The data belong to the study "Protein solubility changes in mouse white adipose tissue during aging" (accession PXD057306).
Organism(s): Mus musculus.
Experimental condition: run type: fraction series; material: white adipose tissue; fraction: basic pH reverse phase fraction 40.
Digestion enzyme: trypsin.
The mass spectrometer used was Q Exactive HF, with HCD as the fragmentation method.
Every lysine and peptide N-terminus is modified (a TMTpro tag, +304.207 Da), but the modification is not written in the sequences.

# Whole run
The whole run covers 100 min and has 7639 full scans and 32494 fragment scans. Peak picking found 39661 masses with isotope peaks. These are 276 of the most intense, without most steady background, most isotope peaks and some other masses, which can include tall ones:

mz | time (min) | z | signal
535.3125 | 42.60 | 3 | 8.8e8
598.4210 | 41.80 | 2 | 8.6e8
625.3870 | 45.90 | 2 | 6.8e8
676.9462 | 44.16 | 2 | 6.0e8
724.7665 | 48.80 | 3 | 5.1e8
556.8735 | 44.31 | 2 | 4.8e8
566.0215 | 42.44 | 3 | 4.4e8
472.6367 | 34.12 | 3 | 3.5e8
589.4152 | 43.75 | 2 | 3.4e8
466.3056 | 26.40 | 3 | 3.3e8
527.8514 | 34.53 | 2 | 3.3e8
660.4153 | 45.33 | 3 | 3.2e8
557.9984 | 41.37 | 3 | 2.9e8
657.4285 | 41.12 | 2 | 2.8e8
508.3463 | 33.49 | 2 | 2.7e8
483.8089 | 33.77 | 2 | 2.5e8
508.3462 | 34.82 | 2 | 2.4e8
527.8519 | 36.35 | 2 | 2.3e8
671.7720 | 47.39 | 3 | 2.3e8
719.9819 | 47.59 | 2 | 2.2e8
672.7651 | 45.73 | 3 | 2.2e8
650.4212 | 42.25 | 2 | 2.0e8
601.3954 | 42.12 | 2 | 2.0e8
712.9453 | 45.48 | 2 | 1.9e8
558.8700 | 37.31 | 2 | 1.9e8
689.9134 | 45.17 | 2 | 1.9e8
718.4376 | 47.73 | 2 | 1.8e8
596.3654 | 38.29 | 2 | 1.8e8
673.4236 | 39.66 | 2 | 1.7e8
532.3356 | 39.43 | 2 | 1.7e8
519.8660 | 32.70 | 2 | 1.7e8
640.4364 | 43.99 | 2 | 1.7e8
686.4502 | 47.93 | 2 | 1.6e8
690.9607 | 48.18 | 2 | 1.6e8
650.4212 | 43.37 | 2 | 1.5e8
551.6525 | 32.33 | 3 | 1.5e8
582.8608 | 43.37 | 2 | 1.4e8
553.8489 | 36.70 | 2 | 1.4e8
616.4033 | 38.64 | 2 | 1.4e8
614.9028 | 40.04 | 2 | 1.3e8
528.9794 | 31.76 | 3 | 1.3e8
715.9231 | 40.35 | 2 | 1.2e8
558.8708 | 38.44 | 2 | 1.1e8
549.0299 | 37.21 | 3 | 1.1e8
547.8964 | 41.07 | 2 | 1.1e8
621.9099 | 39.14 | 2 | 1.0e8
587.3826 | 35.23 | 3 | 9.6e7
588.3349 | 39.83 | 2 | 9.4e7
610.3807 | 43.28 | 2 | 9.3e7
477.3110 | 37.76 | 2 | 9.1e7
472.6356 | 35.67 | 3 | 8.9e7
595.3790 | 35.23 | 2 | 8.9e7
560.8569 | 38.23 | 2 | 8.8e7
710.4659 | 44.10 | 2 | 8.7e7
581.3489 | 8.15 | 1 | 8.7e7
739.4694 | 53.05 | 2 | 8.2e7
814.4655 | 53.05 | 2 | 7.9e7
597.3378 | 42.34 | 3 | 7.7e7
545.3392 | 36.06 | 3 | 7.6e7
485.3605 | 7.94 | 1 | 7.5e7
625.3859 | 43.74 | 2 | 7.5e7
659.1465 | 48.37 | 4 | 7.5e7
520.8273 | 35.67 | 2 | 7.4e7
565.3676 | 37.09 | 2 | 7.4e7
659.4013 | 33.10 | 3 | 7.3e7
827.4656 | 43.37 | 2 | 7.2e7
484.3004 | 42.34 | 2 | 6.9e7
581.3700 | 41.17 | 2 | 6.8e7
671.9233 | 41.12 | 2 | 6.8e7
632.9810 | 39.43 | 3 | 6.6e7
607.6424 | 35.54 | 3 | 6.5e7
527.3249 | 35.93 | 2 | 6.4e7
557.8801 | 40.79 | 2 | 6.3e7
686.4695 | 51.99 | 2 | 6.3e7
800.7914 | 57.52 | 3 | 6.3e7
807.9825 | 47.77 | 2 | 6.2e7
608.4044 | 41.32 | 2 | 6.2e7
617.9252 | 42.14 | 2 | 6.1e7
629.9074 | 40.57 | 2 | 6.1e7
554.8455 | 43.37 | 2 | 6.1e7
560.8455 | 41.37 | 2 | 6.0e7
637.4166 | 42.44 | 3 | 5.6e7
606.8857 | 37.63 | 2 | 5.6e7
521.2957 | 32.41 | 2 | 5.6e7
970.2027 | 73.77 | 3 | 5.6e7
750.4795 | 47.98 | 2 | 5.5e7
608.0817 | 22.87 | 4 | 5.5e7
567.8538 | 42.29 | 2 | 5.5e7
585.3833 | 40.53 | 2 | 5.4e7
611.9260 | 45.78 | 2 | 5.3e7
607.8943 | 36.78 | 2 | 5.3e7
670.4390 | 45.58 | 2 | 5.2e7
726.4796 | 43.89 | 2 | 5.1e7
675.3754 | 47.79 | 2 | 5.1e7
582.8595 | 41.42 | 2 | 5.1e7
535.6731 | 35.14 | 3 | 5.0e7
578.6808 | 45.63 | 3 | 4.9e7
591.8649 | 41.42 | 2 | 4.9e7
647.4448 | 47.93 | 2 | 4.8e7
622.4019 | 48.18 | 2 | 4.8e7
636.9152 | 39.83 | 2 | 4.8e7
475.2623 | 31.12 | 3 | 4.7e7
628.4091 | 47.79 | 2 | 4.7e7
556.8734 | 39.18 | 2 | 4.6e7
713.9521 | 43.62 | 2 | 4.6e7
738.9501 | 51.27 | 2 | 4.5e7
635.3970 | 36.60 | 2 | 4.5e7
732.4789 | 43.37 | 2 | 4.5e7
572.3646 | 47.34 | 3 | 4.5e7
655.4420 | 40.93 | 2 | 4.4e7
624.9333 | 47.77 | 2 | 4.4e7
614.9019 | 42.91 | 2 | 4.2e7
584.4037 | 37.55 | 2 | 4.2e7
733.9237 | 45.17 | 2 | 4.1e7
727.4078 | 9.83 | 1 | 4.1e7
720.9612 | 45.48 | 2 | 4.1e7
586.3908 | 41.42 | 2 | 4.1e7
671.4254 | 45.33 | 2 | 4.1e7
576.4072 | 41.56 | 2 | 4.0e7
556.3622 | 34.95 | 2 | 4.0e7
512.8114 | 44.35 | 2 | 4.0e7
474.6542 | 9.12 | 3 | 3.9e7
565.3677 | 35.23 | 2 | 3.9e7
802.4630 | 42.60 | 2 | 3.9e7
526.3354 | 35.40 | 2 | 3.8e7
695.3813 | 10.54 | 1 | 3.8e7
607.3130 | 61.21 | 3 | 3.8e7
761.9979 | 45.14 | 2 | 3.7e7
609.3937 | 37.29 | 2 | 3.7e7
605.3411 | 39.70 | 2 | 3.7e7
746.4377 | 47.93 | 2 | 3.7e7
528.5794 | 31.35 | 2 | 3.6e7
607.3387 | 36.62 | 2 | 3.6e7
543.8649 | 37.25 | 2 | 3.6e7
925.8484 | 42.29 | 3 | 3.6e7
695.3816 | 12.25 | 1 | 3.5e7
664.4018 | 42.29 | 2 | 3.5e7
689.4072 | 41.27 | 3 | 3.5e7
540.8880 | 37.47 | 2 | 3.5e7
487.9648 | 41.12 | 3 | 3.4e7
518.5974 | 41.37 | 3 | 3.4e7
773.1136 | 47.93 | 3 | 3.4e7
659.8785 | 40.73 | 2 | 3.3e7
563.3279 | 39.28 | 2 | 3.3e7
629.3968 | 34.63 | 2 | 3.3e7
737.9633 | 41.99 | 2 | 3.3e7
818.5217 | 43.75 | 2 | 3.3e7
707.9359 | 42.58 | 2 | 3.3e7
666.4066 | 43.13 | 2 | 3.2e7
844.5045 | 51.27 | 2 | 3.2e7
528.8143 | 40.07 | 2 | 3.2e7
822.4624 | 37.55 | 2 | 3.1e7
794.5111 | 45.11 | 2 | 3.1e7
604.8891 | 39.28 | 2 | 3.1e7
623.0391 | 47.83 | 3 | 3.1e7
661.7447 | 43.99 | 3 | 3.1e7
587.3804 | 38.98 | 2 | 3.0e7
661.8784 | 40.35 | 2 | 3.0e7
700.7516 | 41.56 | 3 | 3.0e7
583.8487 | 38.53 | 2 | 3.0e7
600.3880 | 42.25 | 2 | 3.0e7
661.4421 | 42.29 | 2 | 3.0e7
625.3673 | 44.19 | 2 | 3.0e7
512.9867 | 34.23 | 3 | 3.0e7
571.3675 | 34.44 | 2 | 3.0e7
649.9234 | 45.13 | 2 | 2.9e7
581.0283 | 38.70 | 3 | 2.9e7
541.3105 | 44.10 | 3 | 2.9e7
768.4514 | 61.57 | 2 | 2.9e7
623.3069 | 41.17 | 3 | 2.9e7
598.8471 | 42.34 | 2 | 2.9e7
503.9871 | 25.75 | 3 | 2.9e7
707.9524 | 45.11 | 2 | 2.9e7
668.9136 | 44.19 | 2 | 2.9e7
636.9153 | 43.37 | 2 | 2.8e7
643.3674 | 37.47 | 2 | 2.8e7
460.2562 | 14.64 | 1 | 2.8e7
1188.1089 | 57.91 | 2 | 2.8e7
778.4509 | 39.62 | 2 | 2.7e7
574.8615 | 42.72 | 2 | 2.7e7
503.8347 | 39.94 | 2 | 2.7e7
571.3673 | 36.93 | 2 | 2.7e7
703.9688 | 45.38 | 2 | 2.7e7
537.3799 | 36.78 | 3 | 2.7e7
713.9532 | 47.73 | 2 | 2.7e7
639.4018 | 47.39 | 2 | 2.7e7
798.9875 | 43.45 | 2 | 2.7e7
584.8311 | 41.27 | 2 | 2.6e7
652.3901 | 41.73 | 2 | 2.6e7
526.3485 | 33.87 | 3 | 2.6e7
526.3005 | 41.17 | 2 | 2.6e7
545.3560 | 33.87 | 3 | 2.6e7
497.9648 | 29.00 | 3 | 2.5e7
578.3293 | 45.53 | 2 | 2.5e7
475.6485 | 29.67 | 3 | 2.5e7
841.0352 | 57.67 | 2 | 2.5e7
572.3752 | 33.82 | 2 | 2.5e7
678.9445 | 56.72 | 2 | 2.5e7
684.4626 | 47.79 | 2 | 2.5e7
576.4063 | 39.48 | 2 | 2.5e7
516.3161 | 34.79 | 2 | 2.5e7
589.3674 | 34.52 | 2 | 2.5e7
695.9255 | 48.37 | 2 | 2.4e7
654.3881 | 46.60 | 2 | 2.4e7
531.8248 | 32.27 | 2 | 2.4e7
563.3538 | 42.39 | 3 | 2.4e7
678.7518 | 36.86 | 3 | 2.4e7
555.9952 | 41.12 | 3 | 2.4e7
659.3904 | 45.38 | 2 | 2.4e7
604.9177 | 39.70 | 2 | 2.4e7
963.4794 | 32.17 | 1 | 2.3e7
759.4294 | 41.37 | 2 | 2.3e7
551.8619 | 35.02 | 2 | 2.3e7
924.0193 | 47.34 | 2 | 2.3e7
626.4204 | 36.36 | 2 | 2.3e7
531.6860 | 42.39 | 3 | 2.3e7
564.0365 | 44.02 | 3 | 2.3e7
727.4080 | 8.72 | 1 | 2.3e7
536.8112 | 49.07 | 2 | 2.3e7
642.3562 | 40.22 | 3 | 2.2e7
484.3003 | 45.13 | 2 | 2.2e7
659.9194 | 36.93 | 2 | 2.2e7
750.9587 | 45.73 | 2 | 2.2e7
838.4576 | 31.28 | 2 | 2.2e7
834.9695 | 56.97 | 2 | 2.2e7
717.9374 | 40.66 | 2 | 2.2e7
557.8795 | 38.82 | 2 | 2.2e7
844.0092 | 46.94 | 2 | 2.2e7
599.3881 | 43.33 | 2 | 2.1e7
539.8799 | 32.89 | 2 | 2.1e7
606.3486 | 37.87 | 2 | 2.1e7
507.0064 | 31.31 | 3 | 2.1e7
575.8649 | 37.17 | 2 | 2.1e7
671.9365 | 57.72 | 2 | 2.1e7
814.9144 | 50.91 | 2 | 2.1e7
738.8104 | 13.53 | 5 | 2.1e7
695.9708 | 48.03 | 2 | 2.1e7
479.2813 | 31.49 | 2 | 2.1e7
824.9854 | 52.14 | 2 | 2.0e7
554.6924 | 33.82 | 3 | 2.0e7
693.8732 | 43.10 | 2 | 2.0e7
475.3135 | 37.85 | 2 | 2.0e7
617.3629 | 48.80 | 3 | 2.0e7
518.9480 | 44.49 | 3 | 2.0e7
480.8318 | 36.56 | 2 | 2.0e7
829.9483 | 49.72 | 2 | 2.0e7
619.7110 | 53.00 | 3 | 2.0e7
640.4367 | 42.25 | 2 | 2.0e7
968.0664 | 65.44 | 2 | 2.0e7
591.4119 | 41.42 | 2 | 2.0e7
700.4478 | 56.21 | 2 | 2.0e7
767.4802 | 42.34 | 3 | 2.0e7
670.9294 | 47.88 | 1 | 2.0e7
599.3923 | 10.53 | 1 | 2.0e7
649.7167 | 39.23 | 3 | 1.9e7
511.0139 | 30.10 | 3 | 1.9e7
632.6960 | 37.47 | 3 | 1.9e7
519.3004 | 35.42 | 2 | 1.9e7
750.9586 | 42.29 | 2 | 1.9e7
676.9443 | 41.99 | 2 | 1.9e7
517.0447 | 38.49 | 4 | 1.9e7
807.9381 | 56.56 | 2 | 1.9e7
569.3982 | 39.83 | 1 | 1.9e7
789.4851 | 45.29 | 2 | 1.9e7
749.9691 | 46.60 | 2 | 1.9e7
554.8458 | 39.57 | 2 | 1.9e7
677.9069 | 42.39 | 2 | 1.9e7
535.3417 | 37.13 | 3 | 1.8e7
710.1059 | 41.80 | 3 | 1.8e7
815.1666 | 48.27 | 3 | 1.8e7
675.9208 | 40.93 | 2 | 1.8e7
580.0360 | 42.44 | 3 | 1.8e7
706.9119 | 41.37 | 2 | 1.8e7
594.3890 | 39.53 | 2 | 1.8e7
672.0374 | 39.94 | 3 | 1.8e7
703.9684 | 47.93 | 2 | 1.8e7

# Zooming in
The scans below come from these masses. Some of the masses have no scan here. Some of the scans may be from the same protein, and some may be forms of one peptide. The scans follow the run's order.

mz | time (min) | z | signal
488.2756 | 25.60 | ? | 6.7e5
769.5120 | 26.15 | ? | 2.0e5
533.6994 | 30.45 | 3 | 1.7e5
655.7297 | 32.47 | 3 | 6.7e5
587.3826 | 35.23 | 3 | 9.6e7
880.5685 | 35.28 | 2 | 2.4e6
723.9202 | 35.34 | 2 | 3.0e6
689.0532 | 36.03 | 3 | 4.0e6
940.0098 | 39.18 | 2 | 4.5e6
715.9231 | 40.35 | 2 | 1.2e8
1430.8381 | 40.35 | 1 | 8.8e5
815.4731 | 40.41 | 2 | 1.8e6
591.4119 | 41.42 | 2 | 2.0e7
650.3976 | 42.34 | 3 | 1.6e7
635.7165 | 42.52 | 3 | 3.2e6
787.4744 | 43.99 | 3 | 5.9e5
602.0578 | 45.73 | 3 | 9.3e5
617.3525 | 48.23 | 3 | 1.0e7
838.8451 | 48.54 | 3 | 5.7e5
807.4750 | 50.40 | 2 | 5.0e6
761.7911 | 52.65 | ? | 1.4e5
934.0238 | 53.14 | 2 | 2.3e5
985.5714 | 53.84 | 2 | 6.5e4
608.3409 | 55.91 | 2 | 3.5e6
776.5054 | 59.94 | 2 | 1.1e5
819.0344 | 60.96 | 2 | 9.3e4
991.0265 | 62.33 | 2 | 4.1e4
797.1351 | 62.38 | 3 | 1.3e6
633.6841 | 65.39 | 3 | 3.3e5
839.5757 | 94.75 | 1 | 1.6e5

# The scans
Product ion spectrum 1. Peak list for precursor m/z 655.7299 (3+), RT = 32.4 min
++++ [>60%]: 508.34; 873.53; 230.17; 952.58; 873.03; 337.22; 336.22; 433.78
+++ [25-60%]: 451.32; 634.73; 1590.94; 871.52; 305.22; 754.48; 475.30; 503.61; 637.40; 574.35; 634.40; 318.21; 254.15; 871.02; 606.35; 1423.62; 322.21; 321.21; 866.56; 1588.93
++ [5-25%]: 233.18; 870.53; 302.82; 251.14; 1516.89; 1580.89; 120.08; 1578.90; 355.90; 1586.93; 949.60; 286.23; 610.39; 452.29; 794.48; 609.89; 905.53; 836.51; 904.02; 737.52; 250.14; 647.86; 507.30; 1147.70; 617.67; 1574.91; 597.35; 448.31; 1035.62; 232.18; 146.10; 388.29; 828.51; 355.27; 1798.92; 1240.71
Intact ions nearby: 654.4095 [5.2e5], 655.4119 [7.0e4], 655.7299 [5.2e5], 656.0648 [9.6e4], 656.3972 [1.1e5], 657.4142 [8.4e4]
Rank 1: KEM(+15.99)PTVFGK (0.99)
From: EH domain-containing protein 2 (Ehd2, Q8BH64)
What each peak is: 120.08 imm(F), 305.22 whole tag, 433.78 b2(2+), 451.32 y1, 507.30 b3(2+), 508.34 y2, 597.35 b5-18(2+), 606.35 b5(2+), 634.40 prec-64(3+), 634.73 prec-64(3+) 13C, 637.40 y3-18, 737.52 b1, 754.48 y4, 866.56 b2, 949.60 b3-64, 952.58 y6, 1035.62 y7-64, 1147.70 b5-64

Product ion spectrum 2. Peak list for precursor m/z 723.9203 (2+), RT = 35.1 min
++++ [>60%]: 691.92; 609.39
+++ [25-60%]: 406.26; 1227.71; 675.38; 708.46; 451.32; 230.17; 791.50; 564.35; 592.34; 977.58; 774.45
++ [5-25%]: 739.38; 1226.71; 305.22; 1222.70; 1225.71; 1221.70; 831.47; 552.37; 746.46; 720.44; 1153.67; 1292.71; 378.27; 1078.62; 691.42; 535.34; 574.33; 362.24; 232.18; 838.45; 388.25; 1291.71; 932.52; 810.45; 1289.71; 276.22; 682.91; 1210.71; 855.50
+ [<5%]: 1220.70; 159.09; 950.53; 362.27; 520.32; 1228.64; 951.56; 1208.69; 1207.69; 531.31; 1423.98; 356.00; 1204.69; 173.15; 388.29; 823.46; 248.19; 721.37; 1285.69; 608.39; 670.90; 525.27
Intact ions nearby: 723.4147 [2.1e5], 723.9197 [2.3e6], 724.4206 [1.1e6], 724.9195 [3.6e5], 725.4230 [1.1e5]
Rank 1: TWM(+15.99)VGTK (0.99)
From: EH domain-containing protein 2 (Ehd2, Q8BH64)
What each peak is: 159.09 imm(W), 305.22 whole tag, 378.27 a1, 406.26 b1, 451.32 y1, 535.34 y2-17, 552.37 y2, 564.35 a2, 574.33 b2-18, 592.34 b2, 609.39 y3, 675.38 b3-64, 691.92 prec-64(2+), 708.46 y4, 721.37 b3-18, 739.38 b3, 774.45 b4-64, 791.50 y5-64, 810.45 a4, 831.47 b5-64, 838.45 b4, 855.50 y5, 932.52 b6-64, 977.58 y6-64

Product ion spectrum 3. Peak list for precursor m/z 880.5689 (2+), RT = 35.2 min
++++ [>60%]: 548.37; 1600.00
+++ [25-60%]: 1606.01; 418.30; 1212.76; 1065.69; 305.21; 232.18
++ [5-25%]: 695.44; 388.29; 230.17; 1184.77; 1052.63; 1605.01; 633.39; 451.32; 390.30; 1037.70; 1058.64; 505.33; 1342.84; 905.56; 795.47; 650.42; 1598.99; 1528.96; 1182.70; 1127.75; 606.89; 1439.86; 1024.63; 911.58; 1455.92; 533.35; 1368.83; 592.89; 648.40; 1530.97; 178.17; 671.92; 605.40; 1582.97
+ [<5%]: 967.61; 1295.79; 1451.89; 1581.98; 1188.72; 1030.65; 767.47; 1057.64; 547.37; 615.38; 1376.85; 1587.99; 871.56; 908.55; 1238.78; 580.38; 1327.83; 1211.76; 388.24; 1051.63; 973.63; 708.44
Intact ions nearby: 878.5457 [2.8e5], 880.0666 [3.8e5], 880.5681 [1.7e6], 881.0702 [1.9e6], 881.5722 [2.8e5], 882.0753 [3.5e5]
Rank 1: LSQKFPK (0.99)
From: Albumin (ALB, P02769, Bos taurus), a common contaminant
What each peak is: 305.21 whole tag, 390.30 a1, 418.30 b1, 451.32 y1, 505.33 b2, 533.35 b4(2+), 548.37 y2, 580.38 int KF, 605.40 a3, 606.89 b5(2+), 615.38 b3-18, 633.39 b3, 648.40 int SQK, 671.92 y6(2+), 695.44 y3, 708.44 int QKF, 795.47 int SQKF, 871.56 prec-18(2+), 1037.70 a4, 1065.69 b4, 1127.75 y4, 1184.77 a5, 1212.76 b5, 1238.78 y5-17, 1342.84 y6

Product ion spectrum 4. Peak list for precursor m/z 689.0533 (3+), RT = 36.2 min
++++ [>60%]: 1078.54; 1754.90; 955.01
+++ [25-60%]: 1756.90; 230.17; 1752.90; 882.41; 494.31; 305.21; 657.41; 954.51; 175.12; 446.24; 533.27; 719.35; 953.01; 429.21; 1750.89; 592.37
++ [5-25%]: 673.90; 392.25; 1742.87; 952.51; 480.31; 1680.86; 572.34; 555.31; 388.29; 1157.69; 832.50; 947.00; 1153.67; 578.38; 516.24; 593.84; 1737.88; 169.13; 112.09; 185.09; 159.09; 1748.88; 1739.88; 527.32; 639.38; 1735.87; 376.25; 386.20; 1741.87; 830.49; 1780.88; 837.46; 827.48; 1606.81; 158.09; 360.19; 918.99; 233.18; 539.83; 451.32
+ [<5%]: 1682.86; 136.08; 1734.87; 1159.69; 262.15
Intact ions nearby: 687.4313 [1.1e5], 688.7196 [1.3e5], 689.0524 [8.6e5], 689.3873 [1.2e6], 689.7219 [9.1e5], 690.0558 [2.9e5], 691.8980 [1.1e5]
Rank 1: SYKPVYWSPSSR (0.99)
From: Isoleucine--tRNA ligase, mitochondrial (Iars2, Q8BIJ6)
What each peak is: 112.09 imm(R-17), 136.08 imm(Y), 158.09 y1-17, 159.09 imm(W), 175.12 y1, 262.15 y2, 305.21 whole tag, 360.19 int PVY, 392.25 b1, 429.21 y4-17, 446.24 y4, 494.31 b3(2+), 516.24 y5-17, 527.32 a2, 533.27 y5, 555.31 b2, 592.37 b5(2+), 673.90 b6(2+), 719.35 y6, 837.46 y11(2+), 882.41 y7, 1078.54 y9

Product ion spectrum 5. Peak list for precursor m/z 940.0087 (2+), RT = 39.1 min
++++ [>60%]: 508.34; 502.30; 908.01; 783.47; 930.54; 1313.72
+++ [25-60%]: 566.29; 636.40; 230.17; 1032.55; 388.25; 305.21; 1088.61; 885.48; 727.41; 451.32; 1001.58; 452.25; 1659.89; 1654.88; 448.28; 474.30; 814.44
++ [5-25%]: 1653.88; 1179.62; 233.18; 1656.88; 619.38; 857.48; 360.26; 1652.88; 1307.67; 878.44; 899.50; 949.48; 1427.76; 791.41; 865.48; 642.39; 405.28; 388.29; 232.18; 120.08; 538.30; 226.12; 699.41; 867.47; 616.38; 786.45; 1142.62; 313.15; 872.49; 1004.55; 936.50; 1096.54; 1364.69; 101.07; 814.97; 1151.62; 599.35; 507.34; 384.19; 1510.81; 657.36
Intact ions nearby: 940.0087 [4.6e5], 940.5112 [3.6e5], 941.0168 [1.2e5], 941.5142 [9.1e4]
Rank 1: M(+15.99)NPQSAFFQGK (0.99)
From: Sterol carrier protein 2 (Scp2, P32020)
What each peak is: 101.07 imm(Q), 120.08 imm(F), 226.12 int PQ, 305.21 whole tag, 313.15 int PQS, 384.19 int PQSA, 451.32 y1, 452.25 b1, 502.30 b2-64, 508.34 y2, 538.30 a2, 566.29 b2, 599.35 b3-64, 619.38 y3-17, 636.40 y3, 657.36 y9(2+), 727.41 b4-64, 783.47 y4, 791.41 b4, 814.44 b5-64, 878.44 b5, 885.48 b6-64, 908.01 prec-64(2+), 930.54 y5, 949.48 b6, 1001.58 y6, 1032.55 b7-64, 1088.61 y7, 1096.54 b7, 1179.62 b8-64, 1307.67 b9-64, 1313.72 y9, 1364.69 b10-64, 1427.76 y10

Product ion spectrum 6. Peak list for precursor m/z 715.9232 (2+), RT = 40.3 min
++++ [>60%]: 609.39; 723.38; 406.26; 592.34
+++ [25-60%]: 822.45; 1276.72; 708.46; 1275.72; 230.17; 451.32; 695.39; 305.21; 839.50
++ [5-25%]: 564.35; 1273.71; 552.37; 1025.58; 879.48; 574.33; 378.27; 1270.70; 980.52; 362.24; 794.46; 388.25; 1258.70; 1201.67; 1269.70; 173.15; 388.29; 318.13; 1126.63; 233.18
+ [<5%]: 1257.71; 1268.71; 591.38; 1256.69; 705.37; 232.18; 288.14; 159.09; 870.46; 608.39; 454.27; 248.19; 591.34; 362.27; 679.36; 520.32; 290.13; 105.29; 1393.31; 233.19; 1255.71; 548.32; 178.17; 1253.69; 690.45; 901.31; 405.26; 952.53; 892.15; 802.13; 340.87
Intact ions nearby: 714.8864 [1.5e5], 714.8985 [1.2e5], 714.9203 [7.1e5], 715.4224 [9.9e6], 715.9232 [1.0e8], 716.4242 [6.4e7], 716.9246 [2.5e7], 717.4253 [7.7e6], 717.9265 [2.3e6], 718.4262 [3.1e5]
Relative to scan 2, the neutral mass is about 15.99 Da lighter. Recurring here: scan 2's b1, b2, y1, y2, y3 and y4. Moved by the same mass: that scan's b3 to 723.38, b4 to 822.45, y5 to 839.50.
Rank 1: TWMVGTK (0.99)
From: EH domain-containing protein 2 (Ehd2, Q8BH64)
What each peak is: 159.09 imm(W), 290.13 int WM-28, 305.21 whole tag, 318.13 int WM, 378.27 a1, 406.26 b1, 451.32 y1, 552.37 y2, 564.35 a2, 574.33 b2-18, 591.38 y3-18, 592.34 b2, 609.39 y3, 690.45 y4-18, 695.39 a3, 705.37 b3-18, 708.46 y4, 723.38 b3, 794.46 a4, 822.45 b4, 839.50 y5, 879.48 b5, 952.53 a6, 980.52 b6, 1025.58 y6

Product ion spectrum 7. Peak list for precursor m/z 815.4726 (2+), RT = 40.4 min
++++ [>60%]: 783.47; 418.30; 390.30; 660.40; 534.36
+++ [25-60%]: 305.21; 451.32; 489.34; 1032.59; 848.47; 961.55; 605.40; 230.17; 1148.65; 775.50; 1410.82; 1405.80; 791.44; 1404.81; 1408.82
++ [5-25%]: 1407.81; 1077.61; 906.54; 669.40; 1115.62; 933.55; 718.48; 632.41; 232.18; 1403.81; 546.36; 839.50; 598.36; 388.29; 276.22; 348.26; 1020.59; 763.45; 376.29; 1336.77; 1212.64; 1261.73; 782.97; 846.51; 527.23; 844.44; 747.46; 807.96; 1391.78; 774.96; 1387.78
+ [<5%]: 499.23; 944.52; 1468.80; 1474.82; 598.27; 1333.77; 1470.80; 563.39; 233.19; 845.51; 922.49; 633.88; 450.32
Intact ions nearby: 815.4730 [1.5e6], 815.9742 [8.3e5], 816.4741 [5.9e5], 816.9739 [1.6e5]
Rank 1: IAGNMGLAM(+15.99)K (0.99)
From: Sterol carrier protein 2 (Scp2, P32020)
What each peak is: 305.21 whole tag, 390.30 a1, 418.30 b1, 451.32 y1, 489.34 b2, 534.36 y2-64, 546.36 b3, 598.36 y2, 605.40 y3-64, 632.41 a4, 660.40 b4, 669.40 y3, 718.48 y4-64, 763.45 a5, 775.50 y5-64, 783.47 prec-64(2+), 791.44 b5, 839.50 y5, 848.47 b6, 906.54 y6-64, 933.55 a7, 944.52 b7-17, 961.55 b7, 1020.59 y7-64, 1032.59 b8, 1077.61 y8-64, 1115.62 b9-64, 1148.65 y9-64, 1212.64 y9

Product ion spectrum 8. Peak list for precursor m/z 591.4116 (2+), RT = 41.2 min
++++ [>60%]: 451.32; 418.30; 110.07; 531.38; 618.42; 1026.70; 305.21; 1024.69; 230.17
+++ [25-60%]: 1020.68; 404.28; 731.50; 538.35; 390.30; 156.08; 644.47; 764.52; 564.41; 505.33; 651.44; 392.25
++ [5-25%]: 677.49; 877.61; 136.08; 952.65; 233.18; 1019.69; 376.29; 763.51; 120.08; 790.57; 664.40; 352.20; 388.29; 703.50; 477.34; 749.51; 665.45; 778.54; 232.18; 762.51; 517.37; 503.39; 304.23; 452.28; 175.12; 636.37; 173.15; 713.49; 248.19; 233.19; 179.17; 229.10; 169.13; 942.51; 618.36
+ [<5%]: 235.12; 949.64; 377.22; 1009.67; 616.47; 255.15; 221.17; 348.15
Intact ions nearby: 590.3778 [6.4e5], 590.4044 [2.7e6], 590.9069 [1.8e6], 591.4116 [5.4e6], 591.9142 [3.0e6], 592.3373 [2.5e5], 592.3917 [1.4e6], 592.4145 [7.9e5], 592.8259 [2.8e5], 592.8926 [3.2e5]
Rank 1: unidentified

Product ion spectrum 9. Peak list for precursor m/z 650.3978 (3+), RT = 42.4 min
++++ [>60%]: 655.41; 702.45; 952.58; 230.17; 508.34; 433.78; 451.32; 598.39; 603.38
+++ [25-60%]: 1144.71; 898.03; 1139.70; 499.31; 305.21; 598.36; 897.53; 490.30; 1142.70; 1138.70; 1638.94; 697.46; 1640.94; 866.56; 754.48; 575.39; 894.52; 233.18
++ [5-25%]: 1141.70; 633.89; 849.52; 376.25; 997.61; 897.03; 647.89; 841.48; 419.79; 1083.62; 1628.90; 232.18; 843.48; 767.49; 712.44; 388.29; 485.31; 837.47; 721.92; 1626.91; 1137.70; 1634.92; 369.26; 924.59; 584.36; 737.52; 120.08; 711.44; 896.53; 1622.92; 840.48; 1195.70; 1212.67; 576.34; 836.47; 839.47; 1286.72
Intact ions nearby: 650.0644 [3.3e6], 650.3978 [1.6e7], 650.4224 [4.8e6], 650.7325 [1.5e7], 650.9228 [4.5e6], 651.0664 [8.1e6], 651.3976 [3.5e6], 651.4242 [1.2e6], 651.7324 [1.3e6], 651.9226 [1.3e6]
Against scan 1, the neutral mass is about 16.00 Da lighter. The peaks in common include that scan's b1, b2, b2(2+), y1, y2, y4 and y6. Moved by the same mass, divided by the ion's charge: scan 1's b3(2+) to 499.31, b5(2+) to 598.36.
Rank 1: KEMPTVFGK (0.99)
From: EH domain-containing protein 2 (Ehd2, Q8BH64)
What each peak is: 120.08 imm(F), 305.21 whole tag, 369.26 b1(2+), 433.78 b2(2+), 451.32 y1, 490.30 b3-18(2+), 499.31 b3(2+), 508.34 y2, 598.36 b5(2+), 647.89 b6(2+), 655.41 y3, 737.52 b1, 754.48 y4, 866.56 b2, 952.58 y6, 997.61 b3, 1083.62 y7, 1195.70 b5, 1212.67 y8

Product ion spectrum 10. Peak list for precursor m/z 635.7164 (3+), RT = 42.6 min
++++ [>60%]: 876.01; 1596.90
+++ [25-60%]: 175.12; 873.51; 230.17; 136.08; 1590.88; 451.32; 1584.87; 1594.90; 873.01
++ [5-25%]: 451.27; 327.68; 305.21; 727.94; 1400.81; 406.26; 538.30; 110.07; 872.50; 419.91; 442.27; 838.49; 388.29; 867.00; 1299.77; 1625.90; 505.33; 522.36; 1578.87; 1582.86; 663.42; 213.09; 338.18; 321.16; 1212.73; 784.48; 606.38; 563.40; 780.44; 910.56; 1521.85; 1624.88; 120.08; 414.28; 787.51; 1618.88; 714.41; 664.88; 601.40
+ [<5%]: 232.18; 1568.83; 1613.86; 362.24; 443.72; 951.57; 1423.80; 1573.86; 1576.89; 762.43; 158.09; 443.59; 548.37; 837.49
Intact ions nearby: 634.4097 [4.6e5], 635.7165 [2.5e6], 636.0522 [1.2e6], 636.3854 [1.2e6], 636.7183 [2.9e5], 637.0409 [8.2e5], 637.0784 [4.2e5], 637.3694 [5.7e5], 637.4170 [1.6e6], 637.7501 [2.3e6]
Rank 1: TVTSSLKELYR (0.99)
From: EH domain-containing protein 2 (Ehd2, Q8BH64)
What each peak is: 136.08 imm(Y), 158.09 y1-17, 175.12 y1, 305.21 whole tag, 321.16 y2-17, 338.18 y2, 406.26 b1, 451.27 y3, 505.33 b2, 606.38 b3, 663.42 b7(2+), 727.94 b8(2+), 762.43 b5-18, 780.44 b5, 784.48 b9(2+), 1212.73 y7, 1299.77 y8, 1400.81 y9

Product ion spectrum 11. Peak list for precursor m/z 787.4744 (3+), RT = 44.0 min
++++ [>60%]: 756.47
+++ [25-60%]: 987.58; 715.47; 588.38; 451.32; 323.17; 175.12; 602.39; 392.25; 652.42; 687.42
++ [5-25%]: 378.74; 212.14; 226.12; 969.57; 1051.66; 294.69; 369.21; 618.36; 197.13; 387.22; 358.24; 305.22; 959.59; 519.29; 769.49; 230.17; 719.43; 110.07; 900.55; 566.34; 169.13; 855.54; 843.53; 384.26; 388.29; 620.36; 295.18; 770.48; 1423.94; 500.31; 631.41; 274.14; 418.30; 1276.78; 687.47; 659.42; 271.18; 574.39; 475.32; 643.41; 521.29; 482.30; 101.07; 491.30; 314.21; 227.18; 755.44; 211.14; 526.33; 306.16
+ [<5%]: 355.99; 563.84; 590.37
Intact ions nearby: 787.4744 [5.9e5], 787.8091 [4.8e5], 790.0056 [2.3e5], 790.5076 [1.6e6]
Rank 1: SPLLAGGSPPQPVVPAHK (0.99)
From: Nucleoporin NUP35 (Nup35, Q8R4R6)
What each peak is: 101.07 imm(Q), 110.07 imm(H), 169.13 int PV-28, 197.13 int PV, 211.14 int PL, 226.12 int PQ, 227.18 int LL, 294.69 y2(2+), 305.22 whole tag, 306.16 int PAH, 323.17 int PPQ, 378.74 y4(2+), 392.25 b1, 451.32 y1, 519.29 int PPQPV, 526.33 y7(2+), 574.39 a3, 588.38 y2, 602.39 b3, 618.36 int PPQPVV, 659.42 y3, 687.42 y10(2+), 687.47 a4, 715.47 b4, 756.47 y4, 843.53 b6, 855.54 y5, 900.55 b7, 959.59 a8, 969.57 b8-18, 987.58 b8, 1051.66 y7, 1276.78 y9

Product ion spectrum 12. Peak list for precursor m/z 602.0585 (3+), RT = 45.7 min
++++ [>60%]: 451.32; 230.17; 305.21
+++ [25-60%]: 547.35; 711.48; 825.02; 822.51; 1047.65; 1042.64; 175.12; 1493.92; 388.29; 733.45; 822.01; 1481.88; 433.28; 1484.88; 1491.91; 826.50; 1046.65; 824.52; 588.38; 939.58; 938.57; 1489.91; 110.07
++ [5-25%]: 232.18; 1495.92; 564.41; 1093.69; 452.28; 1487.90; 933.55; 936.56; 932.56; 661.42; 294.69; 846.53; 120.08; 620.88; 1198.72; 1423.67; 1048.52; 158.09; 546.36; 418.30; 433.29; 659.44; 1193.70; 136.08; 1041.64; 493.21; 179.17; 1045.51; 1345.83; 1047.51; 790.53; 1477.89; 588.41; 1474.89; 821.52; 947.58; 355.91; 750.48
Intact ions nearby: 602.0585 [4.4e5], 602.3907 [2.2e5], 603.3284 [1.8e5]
Rank 1: QKLDFLK (0.99)
From: Transmembrane 9 superfamily member 2 (Tm9sf2, P58021)
What each peak is: 120.08 imm(F), 305.21 whole tag, 433.28 b1, 433.29 b2(2+), 451.32 y1, 547.35 b4(2+), 564.41 y2, 620.88 b5(2+), 661.42 int KLD, 711.48 y3, 826.50 y4, 1093.69 b4

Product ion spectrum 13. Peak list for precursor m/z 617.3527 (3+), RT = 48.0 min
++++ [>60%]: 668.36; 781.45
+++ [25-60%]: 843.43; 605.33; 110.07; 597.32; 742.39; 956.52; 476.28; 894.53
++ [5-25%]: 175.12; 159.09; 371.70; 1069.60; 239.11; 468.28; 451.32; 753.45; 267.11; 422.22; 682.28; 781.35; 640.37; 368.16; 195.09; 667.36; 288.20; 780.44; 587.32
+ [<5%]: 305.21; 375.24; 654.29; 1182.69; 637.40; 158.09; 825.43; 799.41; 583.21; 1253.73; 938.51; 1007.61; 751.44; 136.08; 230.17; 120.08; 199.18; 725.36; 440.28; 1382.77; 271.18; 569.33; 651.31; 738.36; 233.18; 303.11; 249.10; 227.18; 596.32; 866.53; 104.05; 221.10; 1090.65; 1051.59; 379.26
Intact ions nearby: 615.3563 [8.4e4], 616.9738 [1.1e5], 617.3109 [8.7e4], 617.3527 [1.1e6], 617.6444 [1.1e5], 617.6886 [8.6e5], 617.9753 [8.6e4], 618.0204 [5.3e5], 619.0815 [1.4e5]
Rank 1: YEALLLTHETSIR (0.99)
From: Fibrinogen gamma chain (Fgg, Q8VCM7)
What each peak is: 110.07 imm(H), 136.08 imm(Y), 158.09 y1-17, 175.12 y1, 199.18 int LL-28, 221.10 int TH-18, 227.18 int LL, 239.11 int TH, 249.10 int HE-18, 267.11 int HE, 271.18 y2-17, 288.20 y2, 305.21 whole tag, 368.16 int THE, 371.70 y6(2+), 375.24 y3, 422.22 y7(2+), 440.28 a1, 468.28 b1, 476.28 y4, 569.33 a2, 587.32 y5-18, 597.32 b2, 605.33 y5, 640.37 a3, 668.36 b3, 725.36 y6-17, 742.39 y6, 753.45 a4, 781.45 b4, 825.43 y7-18, 843.43 y7, 866.53 a5, 894.53 b5, 938.51 y8-18, 956.52 y8, 1007.61 b6, 1051.59 y9-18, 1069.60 y9, 1090.65 b7-18, 1182.69 y10, 1253.73 y11, 1382.77 y12

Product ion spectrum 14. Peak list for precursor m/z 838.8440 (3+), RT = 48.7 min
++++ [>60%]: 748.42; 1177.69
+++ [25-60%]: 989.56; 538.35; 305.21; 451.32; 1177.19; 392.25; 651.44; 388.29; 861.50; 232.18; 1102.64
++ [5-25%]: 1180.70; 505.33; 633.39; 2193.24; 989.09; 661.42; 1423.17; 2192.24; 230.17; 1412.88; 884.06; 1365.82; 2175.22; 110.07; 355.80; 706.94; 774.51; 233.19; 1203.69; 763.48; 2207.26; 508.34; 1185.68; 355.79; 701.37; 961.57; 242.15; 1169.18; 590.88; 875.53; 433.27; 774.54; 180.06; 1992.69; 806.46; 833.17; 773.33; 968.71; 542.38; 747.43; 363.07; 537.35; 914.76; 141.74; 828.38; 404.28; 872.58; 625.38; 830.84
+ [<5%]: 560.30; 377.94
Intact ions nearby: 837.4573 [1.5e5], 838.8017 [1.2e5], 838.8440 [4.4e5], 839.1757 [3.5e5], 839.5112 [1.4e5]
Rank 1: SLQDLQLTNNKISK (0.99)
From: Lumican (Lum, P51885)
What each peak is: 242.15 int LQ, 305.21 whole tag, 392.25 b1, 451.32 y1, 505.33 b2, 538.35 y2, 542.38 y4(2+), 590.88 y5-17(2+), 633.39 b3, 651.44 y3, 706.94 y7(2+), 748.42 b4, 763.48 y8(2+), 833.17 prec-17(3+), 861.50 b5, 884.06 y10(2+), 961.57 a6, 989.09 b12(2+), 989.56 b6, 1102.64 b7, 1185.68 b8-18, 1203.69 b8, 1412.88 y7

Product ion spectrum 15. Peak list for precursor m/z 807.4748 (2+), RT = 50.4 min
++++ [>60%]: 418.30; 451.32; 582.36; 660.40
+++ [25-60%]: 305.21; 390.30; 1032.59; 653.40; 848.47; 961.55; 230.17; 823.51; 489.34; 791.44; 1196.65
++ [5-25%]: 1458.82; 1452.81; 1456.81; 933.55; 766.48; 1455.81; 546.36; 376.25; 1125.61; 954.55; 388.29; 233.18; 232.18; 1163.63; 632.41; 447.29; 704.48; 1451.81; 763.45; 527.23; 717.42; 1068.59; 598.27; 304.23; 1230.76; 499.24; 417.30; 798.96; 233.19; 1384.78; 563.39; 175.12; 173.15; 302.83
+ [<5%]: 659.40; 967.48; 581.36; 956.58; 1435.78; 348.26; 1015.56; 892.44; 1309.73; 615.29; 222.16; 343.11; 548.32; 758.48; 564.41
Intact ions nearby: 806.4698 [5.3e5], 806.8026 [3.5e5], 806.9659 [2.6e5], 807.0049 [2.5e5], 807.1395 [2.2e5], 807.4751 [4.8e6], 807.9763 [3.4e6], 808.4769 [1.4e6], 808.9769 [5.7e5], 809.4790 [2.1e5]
Compared with scan 7, this peptide measures about 16.00 Da lighter. Recurring here: scan 7's b2, b3, b4, b5, b6, b7, b8 and y1. Moved by the same mass: that scan's y2 to 582.36, y3 to 653.40, y5 to 823.51, y9 to 1196.65.
Rank 1: IAGNMGLAMK (0.99)
From: Sterol carrier protein 2 (Scp2, P32020)
What each peak is: 305.21 whole tag, 390.30 a1, 418.30 b1, 451.32 y1, 489.34 b2, 546.36 b3, 582.36 y2, 632.41 a4, 653.40 y3, 660.40 b4, 763.45 a5, 766.48 y4, 791.44 b5, 798.96 prec-17(2+), 823.51 y5, 848.47 b6, 933.55 a7, 954.55 y6, 961.55 b7, 1015.56 b8-17, 1032.59 b8, 1068.59 y7, 1125.61 y8, 1163.63 b9, 1196.65 y9

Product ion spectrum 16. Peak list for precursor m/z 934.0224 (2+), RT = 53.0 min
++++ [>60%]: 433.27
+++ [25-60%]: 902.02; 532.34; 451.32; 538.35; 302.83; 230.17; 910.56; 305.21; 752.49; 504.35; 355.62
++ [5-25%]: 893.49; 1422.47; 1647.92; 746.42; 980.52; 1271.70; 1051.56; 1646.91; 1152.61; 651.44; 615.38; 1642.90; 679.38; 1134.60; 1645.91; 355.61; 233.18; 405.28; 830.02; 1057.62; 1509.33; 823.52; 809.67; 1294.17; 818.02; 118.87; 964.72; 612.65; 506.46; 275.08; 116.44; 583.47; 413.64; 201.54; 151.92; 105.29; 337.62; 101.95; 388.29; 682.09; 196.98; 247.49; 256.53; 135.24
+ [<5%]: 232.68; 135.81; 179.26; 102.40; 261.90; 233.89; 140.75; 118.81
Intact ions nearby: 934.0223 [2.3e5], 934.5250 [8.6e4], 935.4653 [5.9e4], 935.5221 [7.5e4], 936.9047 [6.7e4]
Rank 1: QVM(+15.99)MFSATLSK (0.95)
From: Spliceosome RNA helicase Ddx39b (Ddx39b, Q9Z1N5)
What each peak is: 305.21 whole tag, 405.28 a1, 433.27 b1, 451.32 y1, 504.35 a2, 532.34 b2, 538.35 y2, 615.38 b3-64, 651.44 y3, 679.38 b3, 746.42 b4-64, 752.49 y4, 823.52 y5, 893.49 b5-64, 902.02 prec-64(2+), 910.56 y6, 980.52 b6-64, 1051.56 b7-64, 1057.62 y7, 1152.61 b8-64, 1271.70 y9-64

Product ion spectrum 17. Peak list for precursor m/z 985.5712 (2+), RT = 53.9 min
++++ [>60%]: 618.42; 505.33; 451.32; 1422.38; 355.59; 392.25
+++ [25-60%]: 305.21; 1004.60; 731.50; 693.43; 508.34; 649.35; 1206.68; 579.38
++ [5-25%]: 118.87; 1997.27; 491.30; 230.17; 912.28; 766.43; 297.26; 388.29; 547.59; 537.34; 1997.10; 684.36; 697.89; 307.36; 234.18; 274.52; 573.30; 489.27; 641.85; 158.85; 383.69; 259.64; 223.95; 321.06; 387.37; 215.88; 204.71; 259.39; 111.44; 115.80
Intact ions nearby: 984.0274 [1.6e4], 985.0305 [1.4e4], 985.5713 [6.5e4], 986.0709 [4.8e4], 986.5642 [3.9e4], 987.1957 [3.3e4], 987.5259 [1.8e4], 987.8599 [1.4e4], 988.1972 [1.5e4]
Rank 1: SLLLGTDMAANQK (0.99)
From: Pyridine nucleotide-disulfide oxidoreductase domain-containing protein 2 (Pyroxd2, Q3U4I7)
What each peak is: 305.21 whole tag, 392.25 b1, 451.32 y1, 505.33 b2, 579.38 y2, 618.42 b3, 693.43 y3, 731.50 b4, 1004.60 b7, 1206.68 b9

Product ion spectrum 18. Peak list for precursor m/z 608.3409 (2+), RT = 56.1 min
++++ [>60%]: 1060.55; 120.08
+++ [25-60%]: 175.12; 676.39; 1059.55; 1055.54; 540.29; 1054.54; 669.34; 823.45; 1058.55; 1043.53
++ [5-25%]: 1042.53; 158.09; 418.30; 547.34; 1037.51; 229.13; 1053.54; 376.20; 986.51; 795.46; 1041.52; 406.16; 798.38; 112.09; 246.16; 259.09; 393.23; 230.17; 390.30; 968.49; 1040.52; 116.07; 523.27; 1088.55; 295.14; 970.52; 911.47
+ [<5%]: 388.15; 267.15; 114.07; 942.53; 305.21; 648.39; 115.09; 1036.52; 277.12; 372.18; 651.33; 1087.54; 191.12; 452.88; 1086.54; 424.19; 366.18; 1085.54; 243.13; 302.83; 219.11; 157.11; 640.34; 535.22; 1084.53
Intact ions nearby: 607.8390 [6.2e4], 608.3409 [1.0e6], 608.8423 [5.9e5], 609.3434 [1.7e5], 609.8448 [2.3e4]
Rank 1: LEEFFAR (0.99)
From: Glucose-6-phosphate 1-dehydrogenase X (G6pdx, Q00612)
What each peak is: 112.09 imm(R-17), 120.08 imm(F), 157.11 y1-18, 158.09 y1-17, 175.12 y1, 191.12 int FA-28, 219.11 int FA, 229.13 y2-17, 246.16 y2, 259.09 int EE, 267.15 int FF-28, 277.12 int EF, 295.14 int FF, 305.21 whole tag, 366.18 int FFA, 376.20 y3-17, 388.15 int EEF-18, 390.30 a1, 393.23 y3, 406.16 int EEF, 418.30 b1, 424.19 int EFF, 523.27 y4-17, 540.29 y4, 547.34 b2, 648.39 a3, 651.33 y5-18, 669.34 y5, 676.39 b3, 795.46 a4, 798.38 y6, 823.45 b4, 942.53 a5, 970.52 b5

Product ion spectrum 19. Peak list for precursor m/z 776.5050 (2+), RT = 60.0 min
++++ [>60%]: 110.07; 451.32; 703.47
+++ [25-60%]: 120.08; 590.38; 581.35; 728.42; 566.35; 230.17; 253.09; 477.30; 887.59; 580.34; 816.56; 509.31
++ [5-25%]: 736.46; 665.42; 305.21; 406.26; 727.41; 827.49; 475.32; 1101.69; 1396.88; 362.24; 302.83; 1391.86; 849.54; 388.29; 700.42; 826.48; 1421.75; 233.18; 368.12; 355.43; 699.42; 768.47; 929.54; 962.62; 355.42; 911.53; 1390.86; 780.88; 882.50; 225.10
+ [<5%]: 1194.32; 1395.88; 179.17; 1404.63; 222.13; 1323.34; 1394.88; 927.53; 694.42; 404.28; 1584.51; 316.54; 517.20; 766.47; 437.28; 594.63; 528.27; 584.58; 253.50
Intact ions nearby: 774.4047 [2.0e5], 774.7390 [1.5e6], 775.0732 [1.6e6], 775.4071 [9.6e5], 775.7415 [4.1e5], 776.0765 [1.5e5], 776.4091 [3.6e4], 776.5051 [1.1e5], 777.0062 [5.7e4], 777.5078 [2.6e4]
Rank 1: TALLIAVDK (0.99)
From: 2-5A-dependent ribonuclease (Rnasel, Q05921)
What each peak is: 305.21 whole tag, 406.26 b1, 451.32 y1, 477.30 b2, 566.35 y2, 590.38 b3, 665.42 y3, 703.47 b4, 736.46 y4, 816.56 b5, 849.54 y5, 887.59 b6, 962.62 y6, 1101.69 b8

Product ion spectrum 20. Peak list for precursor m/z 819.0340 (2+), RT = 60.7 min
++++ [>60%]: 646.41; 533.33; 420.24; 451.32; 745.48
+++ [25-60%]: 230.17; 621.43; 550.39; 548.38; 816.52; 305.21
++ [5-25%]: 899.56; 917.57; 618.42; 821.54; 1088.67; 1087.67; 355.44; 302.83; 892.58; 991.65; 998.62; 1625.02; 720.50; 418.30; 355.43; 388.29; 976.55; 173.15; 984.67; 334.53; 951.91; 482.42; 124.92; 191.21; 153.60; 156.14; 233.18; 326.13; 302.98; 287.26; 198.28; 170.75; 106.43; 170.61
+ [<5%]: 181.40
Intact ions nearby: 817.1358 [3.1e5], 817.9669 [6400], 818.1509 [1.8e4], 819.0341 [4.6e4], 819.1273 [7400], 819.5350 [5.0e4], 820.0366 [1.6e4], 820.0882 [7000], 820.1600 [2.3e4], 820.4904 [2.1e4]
Rank 1: DLIVATVAVK (0.99)
From: Bifunctional purine biosynthesis protein ATIC (Atic, Q9CWJ9)
What each peak is: 305.21 whole tag, 420.24 b1, 451.32 y1, 533.33 b2, 550.39 y2, 618.42 a3, 621.43 y3, 646.41 b3, 720.50 y4, 745.48 b4, 816.52 b5, 821.54 y5, 892.58 y6, 899.56 b6-18, 917.57 b6, 991.65 y7, 998.62 b7-18, 1087.67 b8, 1088.67 b8 13C

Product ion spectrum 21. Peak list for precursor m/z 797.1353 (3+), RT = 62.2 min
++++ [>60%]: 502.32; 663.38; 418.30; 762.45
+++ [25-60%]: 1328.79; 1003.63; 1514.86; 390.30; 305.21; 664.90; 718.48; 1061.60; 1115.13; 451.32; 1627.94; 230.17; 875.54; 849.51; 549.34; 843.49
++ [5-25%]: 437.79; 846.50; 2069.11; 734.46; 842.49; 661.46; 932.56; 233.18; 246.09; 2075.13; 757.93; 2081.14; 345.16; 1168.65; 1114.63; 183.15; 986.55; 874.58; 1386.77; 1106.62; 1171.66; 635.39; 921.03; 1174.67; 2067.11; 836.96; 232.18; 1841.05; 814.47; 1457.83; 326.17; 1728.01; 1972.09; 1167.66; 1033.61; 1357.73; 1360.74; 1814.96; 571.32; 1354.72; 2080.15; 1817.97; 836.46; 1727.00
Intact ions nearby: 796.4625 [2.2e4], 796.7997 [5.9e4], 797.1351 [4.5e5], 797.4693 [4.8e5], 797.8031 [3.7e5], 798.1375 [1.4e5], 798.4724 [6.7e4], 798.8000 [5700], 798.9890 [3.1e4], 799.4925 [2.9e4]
Rank 1: IMNVIGEPIDERGPIK (0.99)
From: ATP synthase F(1) complex catalytic subunit beta, mitochondrial (Atp5f1b, P56480)
What each peak is: 246.09 int MN, 305.21 whole tag, 326.17 int PID, 345.16 int MNV, 390.30 a1, 418.30 b1, 437.79 y5(2+), 451.32 y1, 502.32 y6(2+), 549.34 b2, 635.39 a3, 661.46 y3, 663.38 b3, 664.90 y9(2+), 718.48 y4, 734.46 a4, 757.93 y11(2+), 762.45 b4, 814.47 y12(2+), 836.46 b12(2+), 836.96 b12(2+) 13C, 874.58 y5, 875.54 b5, 921.03 y14(2+), 932.56 b6, 986.55 y15(2+), 1003.63 y6, 1033.61 a7, 1061.60 b7, 1328.79 y9, 1386.77 b10, 1457.83 y10, 1514.86 y11, 1627.94 y12, 1727.00 y13, 1728.01 y13 13C, 1841.05 y14, 1972.09 y15

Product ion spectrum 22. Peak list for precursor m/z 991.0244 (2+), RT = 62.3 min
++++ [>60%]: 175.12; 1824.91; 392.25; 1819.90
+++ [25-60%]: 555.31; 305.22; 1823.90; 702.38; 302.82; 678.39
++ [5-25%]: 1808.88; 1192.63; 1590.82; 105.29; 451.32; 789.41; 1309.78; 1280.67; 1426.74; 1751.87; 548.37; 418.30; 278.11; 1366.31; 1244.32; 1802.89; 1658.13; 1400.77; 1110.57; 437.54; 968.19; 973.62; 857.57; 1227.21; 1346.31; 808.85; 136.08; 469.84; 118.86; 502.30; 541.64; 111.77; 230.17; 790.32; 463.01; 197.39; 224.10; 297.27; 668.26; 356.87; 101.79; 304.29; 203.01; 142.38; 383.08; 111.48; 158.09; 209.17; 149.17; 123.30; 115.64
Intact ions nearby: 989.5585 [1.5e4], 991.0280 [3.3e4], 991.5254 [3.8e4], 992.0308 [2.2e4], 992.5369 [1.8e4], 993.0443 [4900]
Rank 1: SYFSTNGIEYNIIR (0.75)
From: Lysosomal acid glucosylceramidase (Gba1, P17439), if the peptide is right
What each peak is: 136.08 imm(Y), 158.09 y1-17, 175.12 y1, 305.22 whole tag, 392.25 b1, 555.31 b2, 678.39 y5, 702.38 b3, 789.41 b4, 1192.63 y10, 1426.74 y12

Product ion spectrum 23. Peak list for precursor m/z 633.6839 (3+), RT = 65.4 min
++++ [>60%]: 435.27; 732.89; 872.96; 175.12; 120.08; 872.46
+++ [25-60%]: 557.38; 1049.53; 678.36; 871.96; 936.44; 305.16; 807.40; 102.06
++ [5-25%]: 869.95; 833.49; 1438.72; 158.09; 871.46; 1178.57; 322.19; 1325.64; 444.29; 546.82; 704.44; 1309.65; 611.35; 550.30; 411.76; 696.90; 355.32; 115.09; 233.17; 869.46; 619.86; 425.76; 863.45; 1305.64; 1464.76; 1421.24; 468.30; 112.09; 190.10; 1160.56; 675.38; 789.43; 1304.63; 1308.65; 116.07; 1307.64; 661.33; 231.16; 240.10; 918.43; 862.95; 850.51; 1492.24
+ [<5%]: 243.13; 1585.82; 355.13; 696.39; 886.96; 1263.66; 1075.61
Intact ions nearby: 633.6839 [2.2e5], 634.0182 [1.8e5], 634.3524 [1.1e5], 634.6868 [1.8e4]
Rank 1: RLFELEEQDLFR (0.99)
From: EH domain-containing protein 2 (Ehd2, Q8BH64)
What each peak is: 102.06 imm(E), 112.09 imm(R-17), 120.08 imm(F), 158.09 y1-17, 175.12 y1, 231.16 b1(2+), 243.13 int EL, 305.16 y2-17, 322.19 y2, 425.76 b4(2+), 435.27 y3, 546.82 b6(2+), 550.30 y4, 557.38 b2-17, 611.35 b7(2+), 661.33 y5-17, 675.38 b8(2+), 678.36 y5, 704.44 b3-17, 732.89 b9(2+), 789.43 b10(2+), 807.40 y6, 833.49 b4-17, 850.51 b4, 918.43 y7-18, 936.44 y7, 1049.53 y8, 1075.61 b6-17, 1160.56 y9-18, 1178.57 y9, 1307.64 y10-18, 1308.65 y10-18 13C, 1325.64 y10, 1438.72 y11, 1464.76 b9

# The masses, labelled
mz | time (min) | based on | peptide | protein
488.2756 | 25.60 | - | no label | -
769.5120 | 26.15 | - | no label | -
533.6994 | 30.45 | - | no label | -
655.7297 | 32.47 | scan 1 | KEM(+15.99)PTVFGK | Ehd2
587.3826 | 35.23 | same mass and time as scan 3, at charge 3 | LSQKFPK | ALB of Bos taurus, a contaminant
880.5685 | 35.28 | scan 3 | LSQKFPK | ALB of Bos taurus, a contaminant
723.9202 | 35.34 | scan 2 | TWM(+15.99)VGTK | Ehd2
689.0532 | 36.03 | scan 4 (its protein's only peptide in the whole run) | SYKPVYWSPSSR | Iars2 (rests on one peptide)
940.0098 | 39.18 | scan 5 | M(+15.99)NPQSAFFQGK | Scp2
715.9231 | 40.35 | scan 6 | TWMVGTK | Ehd2
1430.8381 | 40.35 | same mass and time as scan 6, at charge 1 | TWMVGTK | Ehd2
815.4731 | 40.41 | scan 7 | IAGNMGLAM(+15.99)K | Scp2
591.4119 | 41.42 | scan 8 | no label | -
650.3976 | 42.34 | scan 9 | KEMPTVFGK | Ehd2
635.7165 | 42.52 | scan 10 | TVTSSLKELYR | Ehd2
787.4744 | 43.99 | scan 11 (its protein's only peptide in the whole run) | SPLLAGGSPPQPVVPAHK | Nup35 (rests on one peptide)
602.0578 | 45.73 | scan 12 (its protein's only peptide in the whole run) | QKLDFLK | Tm9sf2 (rests on one peptide)
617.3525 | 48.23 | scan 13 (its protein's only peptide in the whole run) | YEALLLTHETSIR | Fgg (rests on one peptide)
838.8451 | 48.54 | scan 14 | SLQDLQLTNNKISK | Lum
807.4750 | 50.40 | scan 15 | IAGNMGLAMK | Scp2
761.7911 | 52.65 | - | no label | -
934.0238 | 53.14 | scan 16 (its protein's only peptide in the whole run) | QVM(+15.99)MFSATLSK | Ddx39b (rests on one peptide)
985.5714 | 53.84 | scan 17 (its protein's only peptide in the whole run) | SLLLGTDMAANQK | Pyroxd2 (rests on one peptide)
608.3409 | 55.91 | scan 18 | LEEFFAR | G6pdx
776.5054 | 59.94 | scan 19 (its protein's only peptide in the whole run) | TALLIAVDK | Rnasel (rests on one peptide)
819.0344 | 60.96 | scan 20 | DLIVATVAVK | Atic
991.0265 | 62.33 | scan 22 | SYFSTNGIEYNIIR (uncertain) | Gba1, if the peptide is right
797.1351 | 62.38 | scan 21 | IMNVIGEPIDERGPIK | Atp5f1b
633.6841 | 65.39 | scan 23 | RLFELEEQDLFR | Ehd2
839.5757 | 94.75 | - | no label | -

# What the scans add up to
- Scans 1, 2, 6, 9, 10 and 23: 4 peptides of EH domain-containing protein 2 (Ehd2, Q8BH64). These scans cover residues 20-30, 269-280, 316-324 and 474-480 of its 543 residues.
- Scans 5, 7 and 15: 2 peptides of Sterol carrier protein 2 (Scp2, P32020). These scans cover residues 512-522 and 525-534 of its 547 residues.